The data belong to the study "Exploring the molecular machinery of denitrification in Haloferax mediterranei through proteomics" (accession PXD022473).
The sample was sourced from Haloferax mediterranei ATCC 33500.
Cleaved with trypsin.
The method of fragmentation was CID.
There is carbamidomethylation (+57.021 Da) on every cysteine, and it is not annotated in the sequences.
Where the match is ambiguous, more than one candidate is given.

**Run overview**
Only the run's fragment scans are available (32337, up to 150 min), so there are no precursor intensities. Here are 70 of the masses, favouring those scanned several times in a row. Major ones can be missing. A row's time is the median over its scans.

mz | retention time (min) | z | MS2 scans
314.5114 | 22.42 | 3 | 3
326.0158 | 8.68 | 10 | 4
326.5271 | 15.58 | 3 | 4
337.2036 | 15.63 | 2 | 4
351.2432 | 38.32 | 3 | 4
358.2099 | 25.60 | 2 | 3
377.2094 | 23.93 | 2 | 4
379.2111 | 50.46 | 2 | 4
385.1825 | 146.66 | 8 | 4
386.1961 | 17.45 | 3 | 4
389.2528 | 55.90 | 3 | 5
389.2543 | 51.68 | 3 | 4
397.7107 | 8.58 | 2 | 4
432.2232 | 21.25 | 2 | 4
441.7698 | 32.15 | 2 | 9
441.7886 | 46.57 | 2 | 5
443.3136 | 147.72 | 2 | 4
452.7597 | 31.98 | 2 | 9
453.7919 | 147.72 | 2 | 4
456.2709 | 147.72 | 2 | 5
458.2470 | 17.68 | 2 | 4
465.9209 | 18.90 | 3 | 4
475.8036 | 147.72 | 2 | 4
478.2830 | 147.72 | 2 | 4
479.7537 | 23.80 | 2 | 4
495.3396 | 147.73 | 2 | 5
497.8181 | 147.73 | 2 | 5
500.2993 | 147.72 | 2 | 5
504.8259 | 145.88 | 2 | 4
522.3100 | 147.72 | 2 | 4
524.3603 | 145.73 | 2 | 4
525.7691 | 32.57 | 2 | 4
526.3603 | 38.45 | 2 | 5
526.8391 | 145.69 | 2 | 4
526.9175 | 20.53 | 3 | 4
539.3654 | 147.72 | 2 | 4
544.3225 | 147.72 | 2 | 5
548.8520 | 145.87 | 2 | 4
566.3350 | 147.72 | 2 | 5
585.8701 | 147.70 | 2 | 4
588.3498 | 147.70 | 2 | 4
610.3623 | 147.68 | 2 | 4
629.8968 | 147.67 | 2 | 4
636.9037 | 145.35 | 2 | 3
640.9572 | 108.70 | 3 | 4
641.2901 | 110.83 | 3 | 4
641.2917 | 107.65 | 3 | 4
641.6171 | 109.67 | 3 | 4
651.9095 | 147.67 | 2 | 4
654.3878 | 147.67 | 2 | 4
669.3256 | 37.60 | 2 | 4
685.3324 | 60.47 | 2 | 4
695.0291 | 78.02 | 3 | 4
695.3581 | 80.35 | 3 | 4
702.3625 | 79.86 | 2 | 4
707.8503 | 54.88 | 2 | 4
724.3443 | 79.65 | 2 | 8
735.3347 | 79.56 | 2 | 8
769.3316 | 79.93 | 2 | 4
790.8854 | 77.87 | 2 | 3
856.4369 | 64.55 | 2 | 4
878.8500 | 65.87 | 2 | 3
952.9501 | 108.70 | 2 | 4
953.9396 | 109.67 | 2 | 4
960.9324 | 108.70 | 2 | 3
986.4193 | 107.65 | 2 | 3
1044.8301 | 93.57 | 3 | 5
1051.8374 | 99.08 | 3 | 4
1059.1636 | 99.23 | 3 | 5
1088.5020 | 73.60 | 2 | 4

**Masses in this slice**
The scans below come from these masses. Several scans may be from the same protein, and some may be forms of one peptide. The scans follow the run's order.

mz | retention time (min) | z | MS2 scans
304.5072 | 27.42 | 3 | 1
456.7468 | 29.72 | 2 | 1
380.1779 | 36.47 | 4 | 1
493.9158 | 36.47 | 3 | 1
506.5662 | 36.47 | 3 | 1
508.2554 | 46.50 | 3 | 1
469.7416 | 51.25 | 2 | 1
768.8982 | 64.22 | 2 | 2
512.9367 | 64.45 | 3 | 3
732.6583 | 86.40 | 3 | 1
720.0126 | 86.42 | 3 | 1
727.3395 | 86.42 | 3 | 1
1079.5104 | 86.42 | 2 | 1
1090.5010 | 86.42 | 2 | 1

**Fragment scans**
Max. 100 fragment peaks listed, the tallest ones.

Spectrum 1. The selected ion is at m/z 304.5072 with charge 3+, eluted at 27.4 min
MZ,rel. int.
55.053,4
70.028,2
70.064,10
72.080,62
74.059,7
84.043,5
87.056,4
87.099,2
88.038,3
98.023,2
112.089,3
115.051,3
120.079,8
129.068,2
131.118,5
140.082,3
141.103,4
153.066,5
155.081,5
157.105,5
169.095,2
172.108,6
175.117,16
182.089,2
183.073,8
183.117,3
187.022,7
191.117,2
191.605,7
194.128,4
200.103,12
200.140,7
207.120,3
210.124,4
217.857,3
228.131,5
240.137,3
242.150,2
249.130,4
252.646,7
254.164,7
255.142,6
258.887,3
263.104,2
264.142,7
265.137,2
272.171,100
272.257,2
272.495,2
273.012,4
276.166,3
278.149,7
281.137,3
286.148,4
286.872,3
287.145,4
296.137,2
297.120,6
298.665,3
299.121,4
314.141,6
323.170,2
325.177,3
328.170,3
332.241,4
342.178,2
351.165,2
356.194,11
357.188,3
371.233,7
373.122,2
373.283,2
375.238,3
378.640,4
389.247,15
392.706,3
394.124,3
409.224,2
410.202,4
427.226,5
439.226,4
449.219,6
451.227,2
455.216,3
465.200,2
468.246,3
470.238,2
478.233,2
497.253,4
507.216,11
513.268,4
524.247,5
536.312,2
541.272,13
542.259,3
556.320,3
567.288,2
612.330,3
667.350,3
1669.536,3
Call: NIQANVPR (confident)
From: NADH dehydrogenase, subunit CD (Ubiquinone) (nuoCD, I3R386)
Assigned peaks: y1 = 175.117, y2 = 272.171, y3 = 371.233, y5 = 556.320, b2 = 228.131, b3 = 356.194, b4 = 427.226, b5 = 541.272, y2-NH3 = 255.142, y4-NH3 = 468.246, y6-NH3 = 667.350, b2-H2O = 210.124, b4-H2O = 409.224, b4-NH3 = 410.202, b5-NH3 = 524.247, a1 = 87.056, a2 = 200.140, internal-QA-CO = 172.108, internal-QA = 200.103, internal-IQ = 242.150, imm(P) = 70.064, imm(V) = 72.080, imm(Q-NH3) = 84.043

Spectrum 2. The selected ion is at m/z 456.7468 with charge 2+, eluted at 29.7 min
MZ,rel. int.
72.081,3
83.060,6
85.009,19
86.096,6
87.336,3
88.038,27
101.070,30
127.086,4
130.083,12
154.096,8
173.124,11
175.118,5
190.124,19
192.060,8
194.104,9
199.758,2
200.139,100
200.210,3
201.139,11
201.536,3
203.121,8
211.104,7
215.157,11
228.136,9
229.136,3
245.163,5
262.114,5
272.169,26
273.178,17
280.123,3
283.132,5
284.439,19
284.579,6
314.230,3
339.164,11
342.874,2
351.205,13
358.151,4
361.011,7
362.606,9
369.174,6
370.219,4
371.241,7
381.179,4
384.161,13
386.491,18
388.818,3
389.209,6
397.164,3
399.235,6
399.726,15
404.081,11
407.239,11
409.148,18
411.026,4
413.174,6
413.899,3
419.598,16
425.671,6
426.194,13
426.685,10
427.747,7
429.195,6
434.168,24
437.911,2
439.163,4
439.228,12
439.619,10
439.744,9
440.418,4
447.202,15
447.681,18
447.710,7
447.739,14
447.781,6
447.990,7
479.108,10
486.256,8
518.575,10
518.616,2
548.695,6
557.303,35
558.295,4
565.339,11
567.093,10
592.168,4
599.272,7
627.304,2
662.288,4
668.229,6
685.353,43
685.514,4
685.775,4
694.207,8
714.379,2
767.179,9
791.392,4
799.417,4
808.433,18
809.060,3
Compared with scan 1, this peptide measures about 0.98 Da heavier. Shared peaks include scan 1's b2, y1, y2 and y3. Moved by the same mass: scan 1's y5 to 557.303.
Call: NIQAN[Deamidated]VPR (confident)
From: NADH dehydrogenase, subunit CD (Ubiquinone) (nuoCD, I3R386)
Assigned peaks: y1 = 175.118, y2 = 272.169, y3 = 371.241, y5 = 557.303, y6 = 685.353, y7++ = 399.726, b2 = 228.136, b2-NH3 = 211.104, b3-NH3 = 339.164, a2 = 200.139, parent-H2O++ = 447.739, imm(V) = 72.081, imm(L/I) = 86.096, imm(Q) = 101.070

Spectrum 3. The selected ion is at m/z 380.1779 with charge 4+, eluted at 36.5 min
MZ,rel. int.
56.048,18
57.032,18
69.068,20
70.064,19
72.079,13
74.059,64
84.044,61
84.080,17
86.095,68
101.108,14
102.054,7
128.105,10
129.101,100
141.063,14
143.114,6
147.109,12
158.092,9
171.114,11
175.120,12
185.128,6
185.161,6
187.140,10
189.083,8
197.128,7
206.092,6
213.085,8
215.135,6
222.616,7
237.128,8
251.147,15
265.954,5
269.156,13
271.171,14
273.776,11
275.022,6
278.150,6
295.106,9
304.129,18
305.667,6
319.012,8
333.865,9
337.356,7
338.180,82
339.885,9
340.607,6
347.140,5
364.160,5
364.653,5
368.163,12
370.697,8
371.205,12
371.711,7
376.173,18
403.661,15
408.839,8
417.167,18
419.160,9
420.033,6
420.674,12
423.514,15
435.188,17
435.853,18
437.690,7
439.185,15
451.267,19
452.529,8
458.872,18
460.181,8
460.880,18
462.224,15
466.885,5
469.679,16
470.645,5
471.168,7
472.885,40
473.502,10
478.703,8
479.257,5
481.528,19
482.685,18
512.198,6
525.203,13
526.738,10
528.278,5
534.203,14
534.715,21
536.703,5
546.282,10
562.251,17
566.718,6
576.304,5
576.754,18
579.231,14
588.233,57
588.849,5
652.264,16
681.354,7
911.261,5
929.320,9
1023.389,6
Call: TLKPDEDTEIYR + a potassium ion in place of a proton (+37.956 Da) (site open) (fairly confident)
From: NADH dehydrogenase, subunit CD (Ubiquinone) (nuoCD, I3R386)
Assigned peaks: y1 = 175.120, y2 = 338.180, y3 = 451.267, y5 = 681.354, y9++ = 588.233, y10+++ = 435.188, y11+++ = 472.885, b2 = 215.135, y1-NH3 = 158.092, y9-H2O++ = 579.231, b2-H2O = 197.128, b9-H2O++ = 525.203, a1 = 74.059, a2 = 187.140, imm(P) = 70.064, imm(E-H2O) = 84.044, imm(K-NH3) = 84.080, imm(L/I) = 86.095, imm(K) = 101.108, imm(E) = 102.054

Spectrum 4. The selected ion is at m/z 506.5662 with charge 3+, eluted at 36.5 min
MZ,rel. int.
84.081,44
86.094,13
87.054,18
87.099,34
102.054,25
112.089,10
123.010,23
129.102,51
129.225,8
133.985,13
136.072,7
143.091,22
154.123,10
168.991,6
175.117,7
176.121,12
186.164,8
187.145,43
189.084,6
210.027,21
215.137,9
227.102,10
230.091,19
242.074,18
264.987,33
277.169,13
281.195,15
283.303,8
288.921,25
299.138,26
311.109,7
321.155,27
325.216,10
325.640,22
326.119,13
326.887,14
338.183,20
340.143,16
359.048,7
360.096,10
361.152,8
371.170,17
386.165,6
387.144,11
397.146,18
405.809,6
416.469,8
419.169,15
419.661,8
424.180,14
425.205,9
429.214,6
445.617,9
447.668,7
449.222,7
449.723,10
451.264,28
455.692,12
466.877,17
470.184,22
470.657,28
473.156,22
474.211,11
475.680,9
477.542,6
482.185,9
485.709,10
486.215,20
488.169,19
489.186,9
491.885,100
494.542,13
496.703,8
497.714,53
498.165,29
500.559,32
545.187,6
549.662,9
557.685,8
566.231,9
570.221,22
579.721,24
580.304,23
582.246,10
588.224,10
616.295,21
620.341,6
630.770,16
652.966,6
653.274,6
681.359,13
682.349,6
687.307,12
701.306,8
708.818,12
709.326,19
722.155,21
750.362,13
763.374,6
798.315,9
Same neutral mass as scan 3, at another charge and at about the same time. A modification may sit on another residue here, which would move the fragments between the two sites. Shared peaks include that scan's b2, y1, y2, y3, y5 and y9++.
Call: TLKPDEDTEIYR plus a calcium ion in place of two protons (+37.947 Da), site not determined (fairly confident)
From: NADH dehydrogenase, subunit CD (Ubiquinone) (nuoCD, I3R386)
Assigned peaks: y1 = 175.117, y2 = 338.183, y3 = 451.264, y4 = 580.304, y5 = 681.359, y7++ = 482.185, y9++ = 588.224, y11++ = 708.818, b2 = 215.137, b7++ = 419.169, y2-NH3 = 321.155, y9-NH3++ = 579.721, b3-H2O = 325.216, b10-NH3++ = 582.246, a2 = 187.145, parent-H2O+++ = 500.559, imm(K-NH3) = 84.081, imm(L/I) = 86.094, imm(E) = 102.054, imm(Y) = 136.072

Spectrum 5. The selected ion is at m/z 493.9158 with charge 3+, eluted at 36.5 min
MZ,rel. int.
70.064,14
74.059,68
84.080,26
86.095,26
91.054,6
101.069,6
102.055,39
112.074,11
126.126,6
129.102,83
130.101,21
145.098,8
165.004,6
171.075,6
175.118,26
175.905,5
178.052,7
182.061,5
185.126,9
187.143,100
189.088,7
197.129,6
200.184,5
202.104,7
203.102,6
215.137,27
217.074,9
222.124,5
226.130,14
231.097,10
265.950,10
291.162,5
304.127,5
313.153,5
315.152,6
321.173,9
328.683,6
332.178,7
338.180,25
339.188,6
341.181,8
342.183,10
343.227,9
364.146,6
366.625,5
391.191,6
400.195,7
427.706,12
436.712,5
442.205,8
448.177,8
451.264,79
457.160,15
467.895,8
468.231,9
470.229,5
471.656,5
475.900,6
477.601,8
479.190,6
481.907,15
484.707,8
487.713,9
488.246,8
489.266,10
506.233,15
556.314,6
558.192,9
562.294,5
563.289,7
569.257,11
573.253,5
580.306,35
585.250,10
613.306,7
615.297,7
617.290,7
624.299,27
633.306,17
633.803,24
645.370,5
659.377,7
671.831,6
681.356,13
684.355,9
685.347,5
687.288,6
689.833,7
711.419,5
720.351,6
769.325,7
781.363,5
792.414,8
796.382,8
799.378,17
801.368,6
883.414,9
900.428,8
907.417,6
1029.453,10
Against scan 4, this peptide measures about 37.95 Da lighter. Recurring here: scan 4's b2, y1, y2, y3, y4 and y5. Shifted by that mass, divided by the ion's charge: that scan's b7++ to 400.195, y9++ to 569.257, y11++ to 689.833.
Call: TLKPDEDTEIYR (confident)
From: NADH dehydrogenase, subunit CD (Ubiquinone) (nuoCD, I3R386)
Assigned peaks: y1 = 175.118, y2 = 338.180, y3 = 451.264, y4 = 580.306, y5 = 681.356, y5++ = 341.181, y6 = 796.382, y9++ = 569.257, y10++ = 633.306, y11++ = 689.833, b2 = 215.137, b6 = 684.355, b7 = 799.378, b7++ = 400.195, b8 = 900.428, b9 = 1029.453, y4-H2O = 562.294, y4-NH3 = 563.289, y5-H2O++ = 332.178, y7-H2O = 907.417, y10-H2O++ = 624.299, b2-H2O = 197.129, b7-H2O = 781.363, b7-H2O++ = 391.191, b8-NH3 = 883.414, b8-NH3++ = 442.205, b9-H2O++ = 506.233, a1 = 74.059, a2 = 187.143, parent-NH3+++ = 488.246, internal-TE-CO = 203.102, internal-TE = 231.097, imm(P) = 70.064, imm(K-NH3) = 84.080, imm(L/I) = 86.095, imm(E) = 102.055, y10++ iso1 = 633.803

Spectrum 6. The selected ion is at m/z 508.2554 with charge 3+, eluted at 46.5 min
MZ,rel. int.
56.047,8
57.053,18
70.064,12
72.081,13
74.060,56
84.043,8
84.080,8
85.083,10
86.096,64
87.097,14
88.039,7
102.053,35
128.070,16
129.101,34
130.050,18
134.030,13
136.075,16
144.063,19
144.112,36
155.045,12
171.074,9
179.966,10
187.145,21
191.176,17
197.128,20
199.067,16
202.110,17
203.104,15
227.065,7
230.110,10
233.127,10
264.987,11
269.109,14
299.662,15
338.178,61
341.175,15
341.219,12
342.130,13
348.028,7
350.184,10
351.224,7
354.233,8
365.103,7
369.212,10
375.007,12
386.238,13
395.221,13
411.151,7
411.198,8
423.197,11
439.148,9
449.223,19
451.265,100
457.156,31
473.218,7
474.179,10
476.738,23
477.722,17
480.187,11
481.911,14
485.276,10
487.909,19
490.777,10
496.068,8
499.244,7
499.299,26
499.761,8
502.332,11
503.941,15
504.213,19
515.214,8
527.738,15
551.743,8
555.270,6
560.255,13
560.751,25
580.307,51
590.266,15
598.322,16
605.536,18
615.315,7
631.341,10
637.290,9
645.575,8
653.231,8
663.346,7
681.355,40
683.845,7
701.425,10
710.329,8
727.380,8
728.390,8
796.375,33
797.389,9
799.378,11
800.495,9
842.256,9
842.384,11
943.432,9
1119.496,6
Against scan 5, this peptide measures about 43.02 Da heavier. Recurring here: scan 5's y2, y3, y4, y5 and y6. Moved by the same mass: scan 5's b7 to 842.384, b8 to 943.432.
Call: TLK[Carbamyl]PDEDTEIYR (tentative); [Carbamyl]-TLKPDEDTEIYR (doubtful)
From: NADH dehydrogenase, subunit CD (Ubiquinone) (nuoCD, I3R386)
Assigned peaks (best match): y2 = 338.178, y3 = 451.265, y4 = 580.307, y5 = 681.355, y6 = 796.375, b3 = 386.238, b5 = 598.322, b5++ = 299.662, b7 = 842.384, b8 = 943.432, y5-H2O = 663.346, y9-H2O = 1119.496, y9-H2O++ = 560.255, b2-H2O = 197.128, b3-NH3 = 369.212, b6-NH3 = 710.329, b9-H2O++ = 527.738, a1 = 74.060, a2 = 187.145, internal-PDE = 342.130, internal-PDED = 457.156, imm(P) = 70.064, imm(L/I) = 86.096, imm(D) = 88.039, imm(E) = 102.053, imm(Y) = 136.075

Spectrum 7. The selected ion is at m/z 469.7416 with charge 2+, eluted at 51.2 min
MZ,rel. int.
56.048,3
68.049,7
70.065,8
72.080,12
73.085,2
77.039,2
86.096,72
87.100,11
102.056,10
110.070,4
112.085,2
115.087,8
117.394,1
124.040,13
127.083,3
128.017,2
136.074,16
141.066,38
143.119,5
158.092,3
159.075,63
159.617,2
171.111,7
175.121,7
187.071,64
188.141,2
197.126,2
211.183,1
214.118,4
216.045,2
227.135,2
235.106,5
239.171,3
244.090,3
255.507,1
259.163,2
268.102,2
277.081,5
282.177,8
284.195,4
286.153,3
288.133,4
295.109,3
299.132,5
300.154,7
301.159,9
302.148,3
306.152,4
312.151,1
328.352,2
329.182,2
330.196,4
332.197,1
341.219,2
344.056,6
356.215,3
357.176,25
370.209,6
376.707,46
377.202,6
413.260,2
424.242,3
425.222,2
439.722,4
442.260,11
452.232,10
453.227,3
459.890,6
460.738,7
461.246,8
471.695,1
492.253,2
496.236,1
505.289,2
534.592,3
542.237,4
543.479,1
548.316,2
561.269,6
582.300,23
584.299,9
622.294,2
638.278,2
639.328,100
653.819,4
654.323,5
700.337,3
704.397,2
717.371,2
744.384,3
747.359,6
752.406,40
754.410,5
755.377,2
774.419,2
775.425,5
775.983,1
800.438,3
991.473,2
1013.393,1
Call: GELGIYMR (fairly confident)
From: NADH dehydrogenase, subunit CD (Ubiquinone) (nuoCD, I3R386)
Assigned peaks: y1 = 175.121, y4 = 582.300, y5 = 639.328, y6 = 752.406, y6++ = 376.707, b2 = 187.071, b3 = 300.154, b4 = 357.176, y1-NH3 = 158.092, y5-NH3 = 622.294, a2 = 159.075, a4 = 329.182, parent-H2O++ = 460.738, internal-LG-CO = 143.119, internal-LG = 171.111, internal-LGI = 284.195, internal-YM = 295.109, imm(L/I) = 86.096, imm(E) = 102.056, imm(R-NH3) = 112.085, imm(Y) = 136.074, imm(L/I) iso1 = 87.100

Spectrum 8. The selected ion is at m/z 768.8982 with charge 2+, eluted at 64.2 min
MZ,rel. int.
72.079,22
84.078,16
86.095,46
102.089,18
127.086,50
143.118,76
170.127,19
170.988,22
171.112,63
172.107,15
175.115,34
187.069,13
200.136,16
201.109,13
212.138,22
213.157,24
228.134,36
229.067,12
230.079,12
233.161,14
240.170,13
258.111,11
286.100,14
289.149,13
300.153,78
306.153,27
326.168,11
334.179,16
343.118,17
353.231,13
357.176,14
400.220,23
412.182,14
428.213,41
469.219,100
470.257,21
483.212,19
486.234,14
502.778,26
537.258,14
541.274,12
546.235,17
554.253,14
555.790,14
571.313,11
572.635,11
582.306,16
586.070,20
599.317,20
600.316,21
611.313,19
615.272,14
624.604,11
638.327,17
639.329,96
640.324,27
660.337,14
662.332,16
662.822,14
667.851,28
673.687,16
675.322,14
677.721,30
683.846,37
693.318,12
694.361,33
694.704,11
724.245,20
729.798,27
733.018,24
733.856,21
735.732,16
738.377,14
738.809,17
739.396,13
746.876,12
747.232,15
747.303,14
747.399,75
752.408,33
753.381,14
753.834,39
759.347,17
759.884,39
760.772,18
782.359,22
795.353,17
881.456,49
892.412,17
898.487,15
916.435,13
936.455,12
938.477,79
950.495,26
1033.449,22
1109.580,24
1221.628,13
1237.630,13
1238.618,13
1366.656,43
Against scan 7, this peptide measures about 598.31 Da heavier. Shared peaks include scan 7's y4, y5 and y6.
Call: AVEGAK[Carbamyl]GELGIYMR (fairly confident)
From: NADH dehydrogenase, subunit CD (Ubiquinone) (nuoCD, I3R386)
Assigned peaks: y3 = 469.219, y4 = 582.306, y5 = 639.329, y6 = 752.408, y7 = 881.456, y8 = 938.477, y9 = 1109.580, y11 = 1237.630, y12 = 1366.656, y12++ = 683.846, b2 = 171.112, b3 = 300.153, b4 = 357.176, b5 = 428.213, b6 = 599.317, y12-NH3++ = 675.322, b7-H2O = 638.327, a2 = 143.118, a5 = 400.220, parent-H2O++ = 759.884, imm(V) = 72.079, imm(L/I) = 86.095

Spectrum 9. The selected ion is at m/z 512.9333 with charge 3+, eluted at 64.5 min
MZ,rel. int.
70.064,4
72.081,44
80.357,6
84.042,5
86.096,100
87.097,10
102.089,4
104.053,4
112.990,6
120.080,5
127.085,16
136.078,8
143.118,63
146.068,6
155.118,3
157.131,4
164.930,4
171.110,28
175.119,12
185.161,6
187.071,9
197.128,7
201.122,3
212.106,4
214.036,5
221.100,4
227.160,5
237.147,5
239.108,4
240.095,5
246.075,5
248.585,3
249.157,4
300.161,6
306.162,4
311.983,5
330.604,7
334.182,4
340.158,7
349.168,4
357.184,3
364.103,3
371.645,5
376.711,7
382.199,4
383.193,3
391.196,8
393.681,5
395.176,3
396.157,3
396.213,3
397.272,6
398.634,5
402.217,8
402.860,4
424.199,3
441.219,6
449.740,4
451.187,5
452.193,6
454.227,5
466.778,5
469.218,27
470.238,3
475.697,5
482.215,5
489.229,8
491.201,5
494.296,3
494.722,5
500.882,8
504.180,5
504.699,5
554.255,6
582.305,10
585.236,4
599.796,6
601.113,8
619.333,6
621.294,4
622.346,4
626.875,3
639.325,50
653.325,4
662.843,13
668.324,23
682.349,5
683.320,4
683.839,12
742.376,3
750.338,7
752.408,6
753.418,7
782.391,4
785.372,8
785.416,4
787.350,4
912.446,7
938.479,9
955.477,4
The same neutral mass as scan 8, in a different charge state and at about the same time. Shared peaks include scan 8's b3, b4, y3, y4, y5, y6, y8 and y12++.
Call: AVEGAK[Carbamyl]GELGIYMR (leaning)
From: NADH dehydrogenase, subunit CD (Ubiquinone) (nuoCD, I3R386), if the peptide is right
Assigned peaks: y1 = 175.119, y2 = 306.162, y3 = 469.218, y4 = 582.305, y5 = 639.325, y6 = 752.408, y6++ = 376.711, y8 = 938.479, y11++ = 619.333, y12++ = 683.839, b2 = 171.110, b3 = 300.161, b4 = 357.184, b8 = 785.372, b9++ = 449.740, b10 = 955.477, y3-NH3 = 452.193, b9-NH3++ = 441.219, a2 = 143.118, internal-EG = 187.071, imm(V) = 72.081, imm(L/I) = 86.096, imm(M) = 104.053, imm(Y) = 136.078

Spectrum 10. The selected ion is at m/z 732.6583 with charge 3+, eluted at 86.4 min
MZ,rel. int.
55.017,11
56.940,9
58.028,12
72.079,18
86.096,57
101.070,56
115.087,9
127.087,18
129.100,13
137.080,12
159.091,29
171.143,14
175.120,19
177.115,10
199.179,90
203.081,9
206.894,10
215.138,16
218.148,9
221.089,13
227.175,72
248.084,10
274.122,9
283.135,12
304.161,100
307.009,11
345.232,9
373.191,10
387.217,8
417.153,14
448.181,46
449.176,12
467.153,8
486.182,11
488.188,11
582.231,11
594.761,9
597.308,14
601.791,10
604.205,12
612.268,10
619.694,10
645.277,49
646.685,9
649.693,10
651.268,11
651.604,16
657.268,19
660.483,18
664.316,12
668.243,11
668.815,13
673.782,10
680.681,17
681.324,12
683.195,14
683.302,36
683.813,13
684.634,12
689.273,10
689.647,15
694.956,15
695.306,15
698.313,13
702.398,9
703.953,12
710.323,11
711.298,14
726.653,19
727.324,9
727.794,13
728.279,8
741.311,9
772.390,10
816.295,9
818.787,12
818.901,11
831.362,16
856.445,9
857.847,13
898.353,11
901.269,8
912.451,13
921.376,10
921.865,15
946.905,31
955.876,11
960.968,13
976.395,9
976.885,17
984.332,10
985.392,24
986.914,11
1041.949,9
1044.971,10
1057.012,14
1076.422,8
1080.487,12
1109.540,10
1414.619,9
Call: IIQQCVDLLEDWPEDER plus a calcium ion in place of two protons (+37.947 Da), site not determined (fairly confident)
From: NADH dehydrogenase, subunit CD (Ubiquinone) (nuoCD, I3R386)
Assigned peaks: y1 = 175.120, y2 = 304.161, y5 = 645.277, y6 = 831.362, y9++ = 594.761, y11++ = 727.794, y14++ = 921.376, y15++ = 985.392, y15+++ = 657.268, y16++ = 1041.949, b2 = 227.175, y15-H2O++ = 976.395, y15-NH3++ = 976.885, a2 = 199.179, parent-H2O+++ = 726.653, internal-QQC = 417.153, imm(V) = 72.079, imm(L/I) = 86.096, imm(Q) = 101.070, imm(W) = 159.091

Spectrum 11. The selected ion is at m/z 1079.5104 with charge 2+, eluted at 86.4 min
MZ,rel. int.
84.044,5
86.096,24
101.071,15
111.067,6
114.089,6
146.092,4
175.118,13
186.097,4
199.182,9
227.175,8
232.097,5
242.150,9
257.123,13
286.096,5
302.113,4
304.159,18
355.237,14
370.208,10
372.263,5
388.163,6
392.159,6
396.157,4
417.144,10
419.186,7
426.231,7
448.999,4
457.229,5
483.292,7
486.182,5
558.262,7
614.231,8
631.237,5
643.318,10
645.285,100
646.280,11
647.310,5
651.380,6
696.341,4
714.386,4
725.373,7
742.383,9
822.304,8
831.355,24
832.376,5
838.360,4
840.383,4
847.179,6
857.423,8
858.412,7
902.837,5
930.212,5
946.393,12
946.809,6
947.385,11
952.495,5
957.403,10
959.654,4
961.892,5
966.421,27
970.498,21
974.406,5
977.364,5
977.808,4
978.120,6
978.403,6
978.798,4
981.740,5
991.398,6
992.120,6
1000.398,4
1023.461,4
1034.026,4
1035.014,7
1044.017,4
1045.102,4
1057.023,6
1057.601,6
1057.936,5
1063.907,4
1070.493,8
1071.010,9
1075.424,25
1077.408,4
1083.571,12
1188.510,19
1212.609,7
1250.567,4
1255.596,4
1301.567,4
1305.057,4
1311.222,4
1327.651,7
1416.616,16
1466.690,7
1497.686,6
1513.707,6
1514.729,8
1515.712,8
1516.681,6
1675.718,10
Compared with scan 10, the neutral mass is about 37.95 Da lighter. Shared peaks include that scan's b2, y1, y2, y5 and y6. Shifted by that mass, divided by the ion's charge: that scan's y15++ to 966.421.
Call: IIQQCVDLLEDWPEDER (confident)
From: NADH dehydrogenase, subunit CD (Ubiquinone) (nuoCD, I3R386)
Assigned peaks: y1 = 175.118, y2 = 304.159, y3 = 419.186, y5 = 645.285, y6 = 831.355, y7 = 946.393, y8 = 1075.424, y9 = 1188.510, y11 = 1416.616, y12 = 1515.712, y13 = 1675.718, y13++ = 838.360, y15++ = 966.421, b2 = 227.175, b3 = 355.237, b4 = 483.292, b5 = 643.318, b6 = 742.383, b7 = 857.423, b8 = 970.498, b9 = 1083.571, b10 = 1212.609, b11 = 1327.651, b12 = 1513.707, y12-H2O = 1497.686, y15-H2O++ = 957.403, b6-NH3 = 725.373, b7-NH3 = 840.383, b8-H2O = 952.495, a2 = 199.182, parent-H2O++ = 1070.493, parent-NH3++ = 1071.010, internal-IQ = 242.150, internal-QQ = 257.123, internal-DW = 302.113, internal-IQQ = 370.208, internal-QCV = 388.163, imm(E-H2O) = 84.044, imm(L/I) = 86.096, imm(Q) = 101.071

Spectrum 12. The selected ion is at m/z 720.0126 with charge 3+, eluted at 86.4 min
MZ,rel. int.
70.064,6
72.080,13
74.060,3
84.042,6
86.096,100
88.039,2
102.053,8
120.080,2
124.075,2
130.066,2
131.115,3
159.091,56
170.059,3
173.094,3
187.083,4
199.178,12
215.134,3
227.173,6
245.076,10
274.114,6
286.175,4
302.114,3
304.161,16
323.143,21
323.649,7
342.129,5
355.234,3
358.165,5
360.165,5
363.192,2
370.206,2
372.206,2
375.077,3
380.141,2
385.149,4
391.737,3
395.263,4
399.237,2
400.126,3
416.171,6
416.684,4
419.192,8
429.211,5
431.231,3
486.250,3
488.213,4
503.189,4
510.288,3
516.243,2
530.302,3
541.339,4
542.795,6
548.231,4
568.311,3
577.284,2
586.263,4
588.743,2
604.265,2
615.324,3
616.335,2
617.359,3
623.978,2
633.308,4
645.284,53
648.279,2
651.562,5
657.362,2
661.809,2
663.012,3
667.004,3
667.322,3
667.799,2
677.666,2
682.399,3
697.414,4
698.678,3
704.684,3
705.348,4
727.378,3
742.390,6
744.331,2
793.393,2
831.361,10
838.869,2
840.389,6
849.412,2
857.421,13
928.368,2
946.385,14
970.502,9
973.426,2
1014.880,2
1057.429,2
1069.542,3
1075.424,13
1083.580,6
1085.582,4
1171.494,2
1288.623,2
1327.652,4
Same neutral mass as scan 11, at another charge and at about the same time. The peaks in common include that scan's b9, b11, y2, y3, y5, y6, y7 and y8.
Call: IIQQCVDLLEDWPEDER (confident)
From: NADH dehydrogenase, subunit CD (Ubiquinone) (nuoCD, I3R386)
Assigned peaks: y2 = 304.161, y3 = 419.192, y4 = 548.231, y5 = 645.284, y5++ = 323.143, y6 = 831.361, y7 = 946.385, y8 = 1075.424, b2 = 227.173, b3 = 355.234, b6 = 742.390, b7 = 857.421, b8 = 970.502, b9 = 1083.580, b11 = 1327.652, y7-H2O = 928.368, y8-H2O = 1057.429, y9-NH3 = 1171.494, b7-NH3 = 840.389, a2 = 199.178, internal-ED = 245.076, internal-DW = 302.114, internal-PED = 342.129, internal-IQQ = 370.206, internal-CVDL = 488.213, internal-QCVD = 503.189, imm(P) = 70.064, imm(V) = 72.080, imm(L/I) = 86.096, imm(D) = 88.039, imm(W) = 159.091

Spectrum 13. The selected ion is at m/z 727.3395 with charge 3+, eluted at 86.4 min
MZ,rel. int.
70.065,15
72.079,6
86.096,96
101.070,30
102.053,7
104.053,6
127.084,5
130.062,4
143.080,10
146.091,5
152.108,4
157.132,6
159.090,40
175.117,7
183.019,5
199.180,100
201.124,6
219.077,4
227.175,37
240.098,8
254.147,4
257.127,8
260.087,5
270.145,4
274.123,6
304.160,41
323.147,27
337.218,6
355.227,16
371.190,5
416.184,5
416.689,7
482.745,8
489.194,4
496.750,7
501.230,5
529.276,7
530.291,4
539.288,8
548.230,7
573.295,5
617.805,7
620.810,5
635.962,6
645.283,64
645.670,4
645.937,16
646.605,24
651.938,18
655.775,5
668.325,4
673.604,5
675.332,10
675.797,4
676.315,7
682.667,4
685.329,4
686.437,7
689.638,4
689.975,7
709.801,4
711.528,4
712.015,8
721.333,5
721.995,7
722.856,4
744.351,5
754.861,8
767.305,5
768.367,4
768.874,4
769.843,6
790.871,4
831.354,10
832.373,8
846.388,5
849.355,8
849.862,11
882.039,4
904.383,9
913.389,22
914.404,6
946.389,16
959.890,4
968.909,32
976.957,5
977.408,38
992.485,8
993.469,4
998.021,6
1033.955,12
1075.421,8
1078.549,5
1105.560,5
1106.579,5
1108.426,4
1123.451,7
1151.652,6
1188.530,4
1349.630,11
Against scan 12, this peptide measures about 21.98 Da heavier. Recurring here: scan 12's b2, y2, y4, y5, y5++, y6, y7 and y8. Moved by the same mass: that scan's b8 to 992.485, b9 to 1105.560, b11 to 1349.630.
Call: IIQQCVDLLEDWPEDER and a sodium ion in place of a proton (+21.982 Da), position not fixed by the fragments (fairly confident)
From: NADH dehydrogenase, subunit CD (Ubiquinone) (nuoCD, I3R386)
Assigned peaks: y1 = 175.117, y2 = 304.160, y4 = 548.230, y5 = 645.283, y5++ = 323.147, y6 = 831.354, y6++ = 416.184, y7 = 946.389, y8 = 1075.421, y9 = 1188.530, y13++ = 849.355, y14++ = 913.389, y15++ = 977.408, y16++ = 1033.955, y16+++ = 689.638, b2 = 227.175, b8 = 992.485, b9 = 1105.560, b11 = 1349.630, y14-H2O++ = 904.383, y15-NH3++ = 968.909, b3-H2O = 337.218, a2 = 199.180, parent-H2O+++ = 721.333, imm(P) = 70.065, imm(V) = 72.079, imm(L/I) = 86.096, imm(Q) = 101.070, imm(W) = 159.090, y16+++ iso1 = 689.975, y13++ iso1 = 849.862

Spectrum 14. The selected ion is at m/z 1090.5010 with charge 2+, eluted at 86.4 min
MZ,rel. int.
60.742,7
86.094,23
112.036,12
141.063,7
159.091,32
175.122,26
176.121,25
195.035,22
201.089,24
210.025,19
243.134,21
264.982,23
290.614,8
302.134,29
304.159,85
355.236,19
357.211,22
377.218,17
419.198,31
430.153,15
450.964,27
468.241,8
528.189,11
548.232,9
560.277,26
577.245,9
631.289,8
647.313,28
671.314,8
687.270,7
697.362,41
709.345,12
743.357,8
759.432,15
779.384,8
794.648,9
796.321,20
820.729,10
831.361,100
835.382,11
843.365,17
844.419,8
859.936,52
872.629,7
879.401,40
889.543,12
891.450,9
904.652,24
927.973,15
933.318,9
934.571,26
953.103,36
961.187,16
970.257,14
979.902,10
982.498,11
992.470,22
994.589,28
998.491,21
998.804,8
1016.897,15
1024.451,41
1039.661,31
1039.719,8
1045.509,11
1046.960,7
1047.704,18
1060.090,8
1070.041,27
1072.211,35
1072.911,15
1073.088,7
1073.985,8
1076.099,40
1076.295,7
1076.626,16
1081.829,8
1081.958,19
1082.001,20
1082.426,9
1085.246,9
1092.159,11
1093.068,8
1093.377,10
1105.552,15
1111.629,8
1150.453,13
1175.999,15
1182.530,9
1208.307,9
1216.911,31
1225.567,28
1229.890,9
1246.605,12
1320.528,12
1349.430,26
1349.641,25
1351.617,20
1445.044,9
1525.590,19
Same neutral mass as scan 13, in a different charge state and at about the same time. Recurring here: scan 13's b8, b9, b11, y1, y2, y4 and y6.
Call: IIQQCVDLLEDWPEDER + a sodium ion in place of a proton (+21.982 Da) (site open) (fairly confident)
From: NADH dehydrogenase, subunit CD (Ubiquinone) (nuoCD, I3R386)
Assigned peaks: y1 = 175.122, y2 = 304.159, y4 = 548.232, y6 = 831.361, b3 = 355.236, b7 = 879.401, b8 = 992.470, b9 = 1105.552, b11 = 1349.641, parent-NH3++ = 1082.001, imm(L/I) = 86.094, imm(W) = 159.091

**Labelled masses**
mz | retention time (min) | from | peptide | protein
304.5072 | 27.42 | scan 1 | NIQANVPR | nuoCD
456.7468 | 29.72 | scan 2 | NIQAN[Deamidated]VPR | nuoCD
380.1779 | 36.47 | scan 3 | TLKPDEDTEIYR and a potassium ion in place of a proton (+37.956 Da), position not fixed by the fragments | nuoCD
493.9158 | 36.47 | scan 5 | TLKPDEDTEIYR | nuoCD
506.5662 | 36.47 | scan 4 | TLKPDEDTEIYR with a calcium ion in place of two protons (+37.947 Da); the site is not settled | nuoCD
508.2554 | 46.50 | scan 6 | TLK[Carbamyl]PDEDTEIYR (site uncertain) | nuoCD
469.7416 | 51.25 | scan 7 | GELGIYMR | nuoCD
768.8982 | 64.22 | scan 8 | AVEGAK[Carbamyl]GELGIYMR | nuoCD
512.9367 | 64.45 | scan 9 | AVEGAK[Carbamyl]GELGIYMR (uncertain) | nuoCD, if the peptide is right
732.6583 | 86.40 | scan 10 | IIQQCVDLLEDWPEDER with a calcium ion in place of two protons (+37.947 Da); the site is not settled | nuoCD
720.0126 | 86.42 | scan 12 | IIQQCVDLLEDWPEDER | nuoCD
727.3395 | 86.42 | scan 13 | IIQQCVDLLEDWPEDER plus a sodium ion in place of a proton (+21.982 Da), site not determined | nuoCD
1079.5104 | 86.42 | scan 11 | IIQQCVDLLEDWPEDER | nuoCD
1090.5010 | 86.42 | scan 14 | IIQQCVDLLEDWPEDER with a sodium ion in place of a proton (+21.982 Da) (unlocalised) | nuoCD

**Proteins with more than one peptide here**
- Scans 1, 2, 3, 4, 5, 6, 7, 8, 10, 11, 12, 13 and 14: 5 peptides of NADH dehydrogenase, subunit CD (Ubiquinone) (nuoCD, I3R386). These scans cover residues 456-506 of its 557 residues. Scan 9 may belong here too.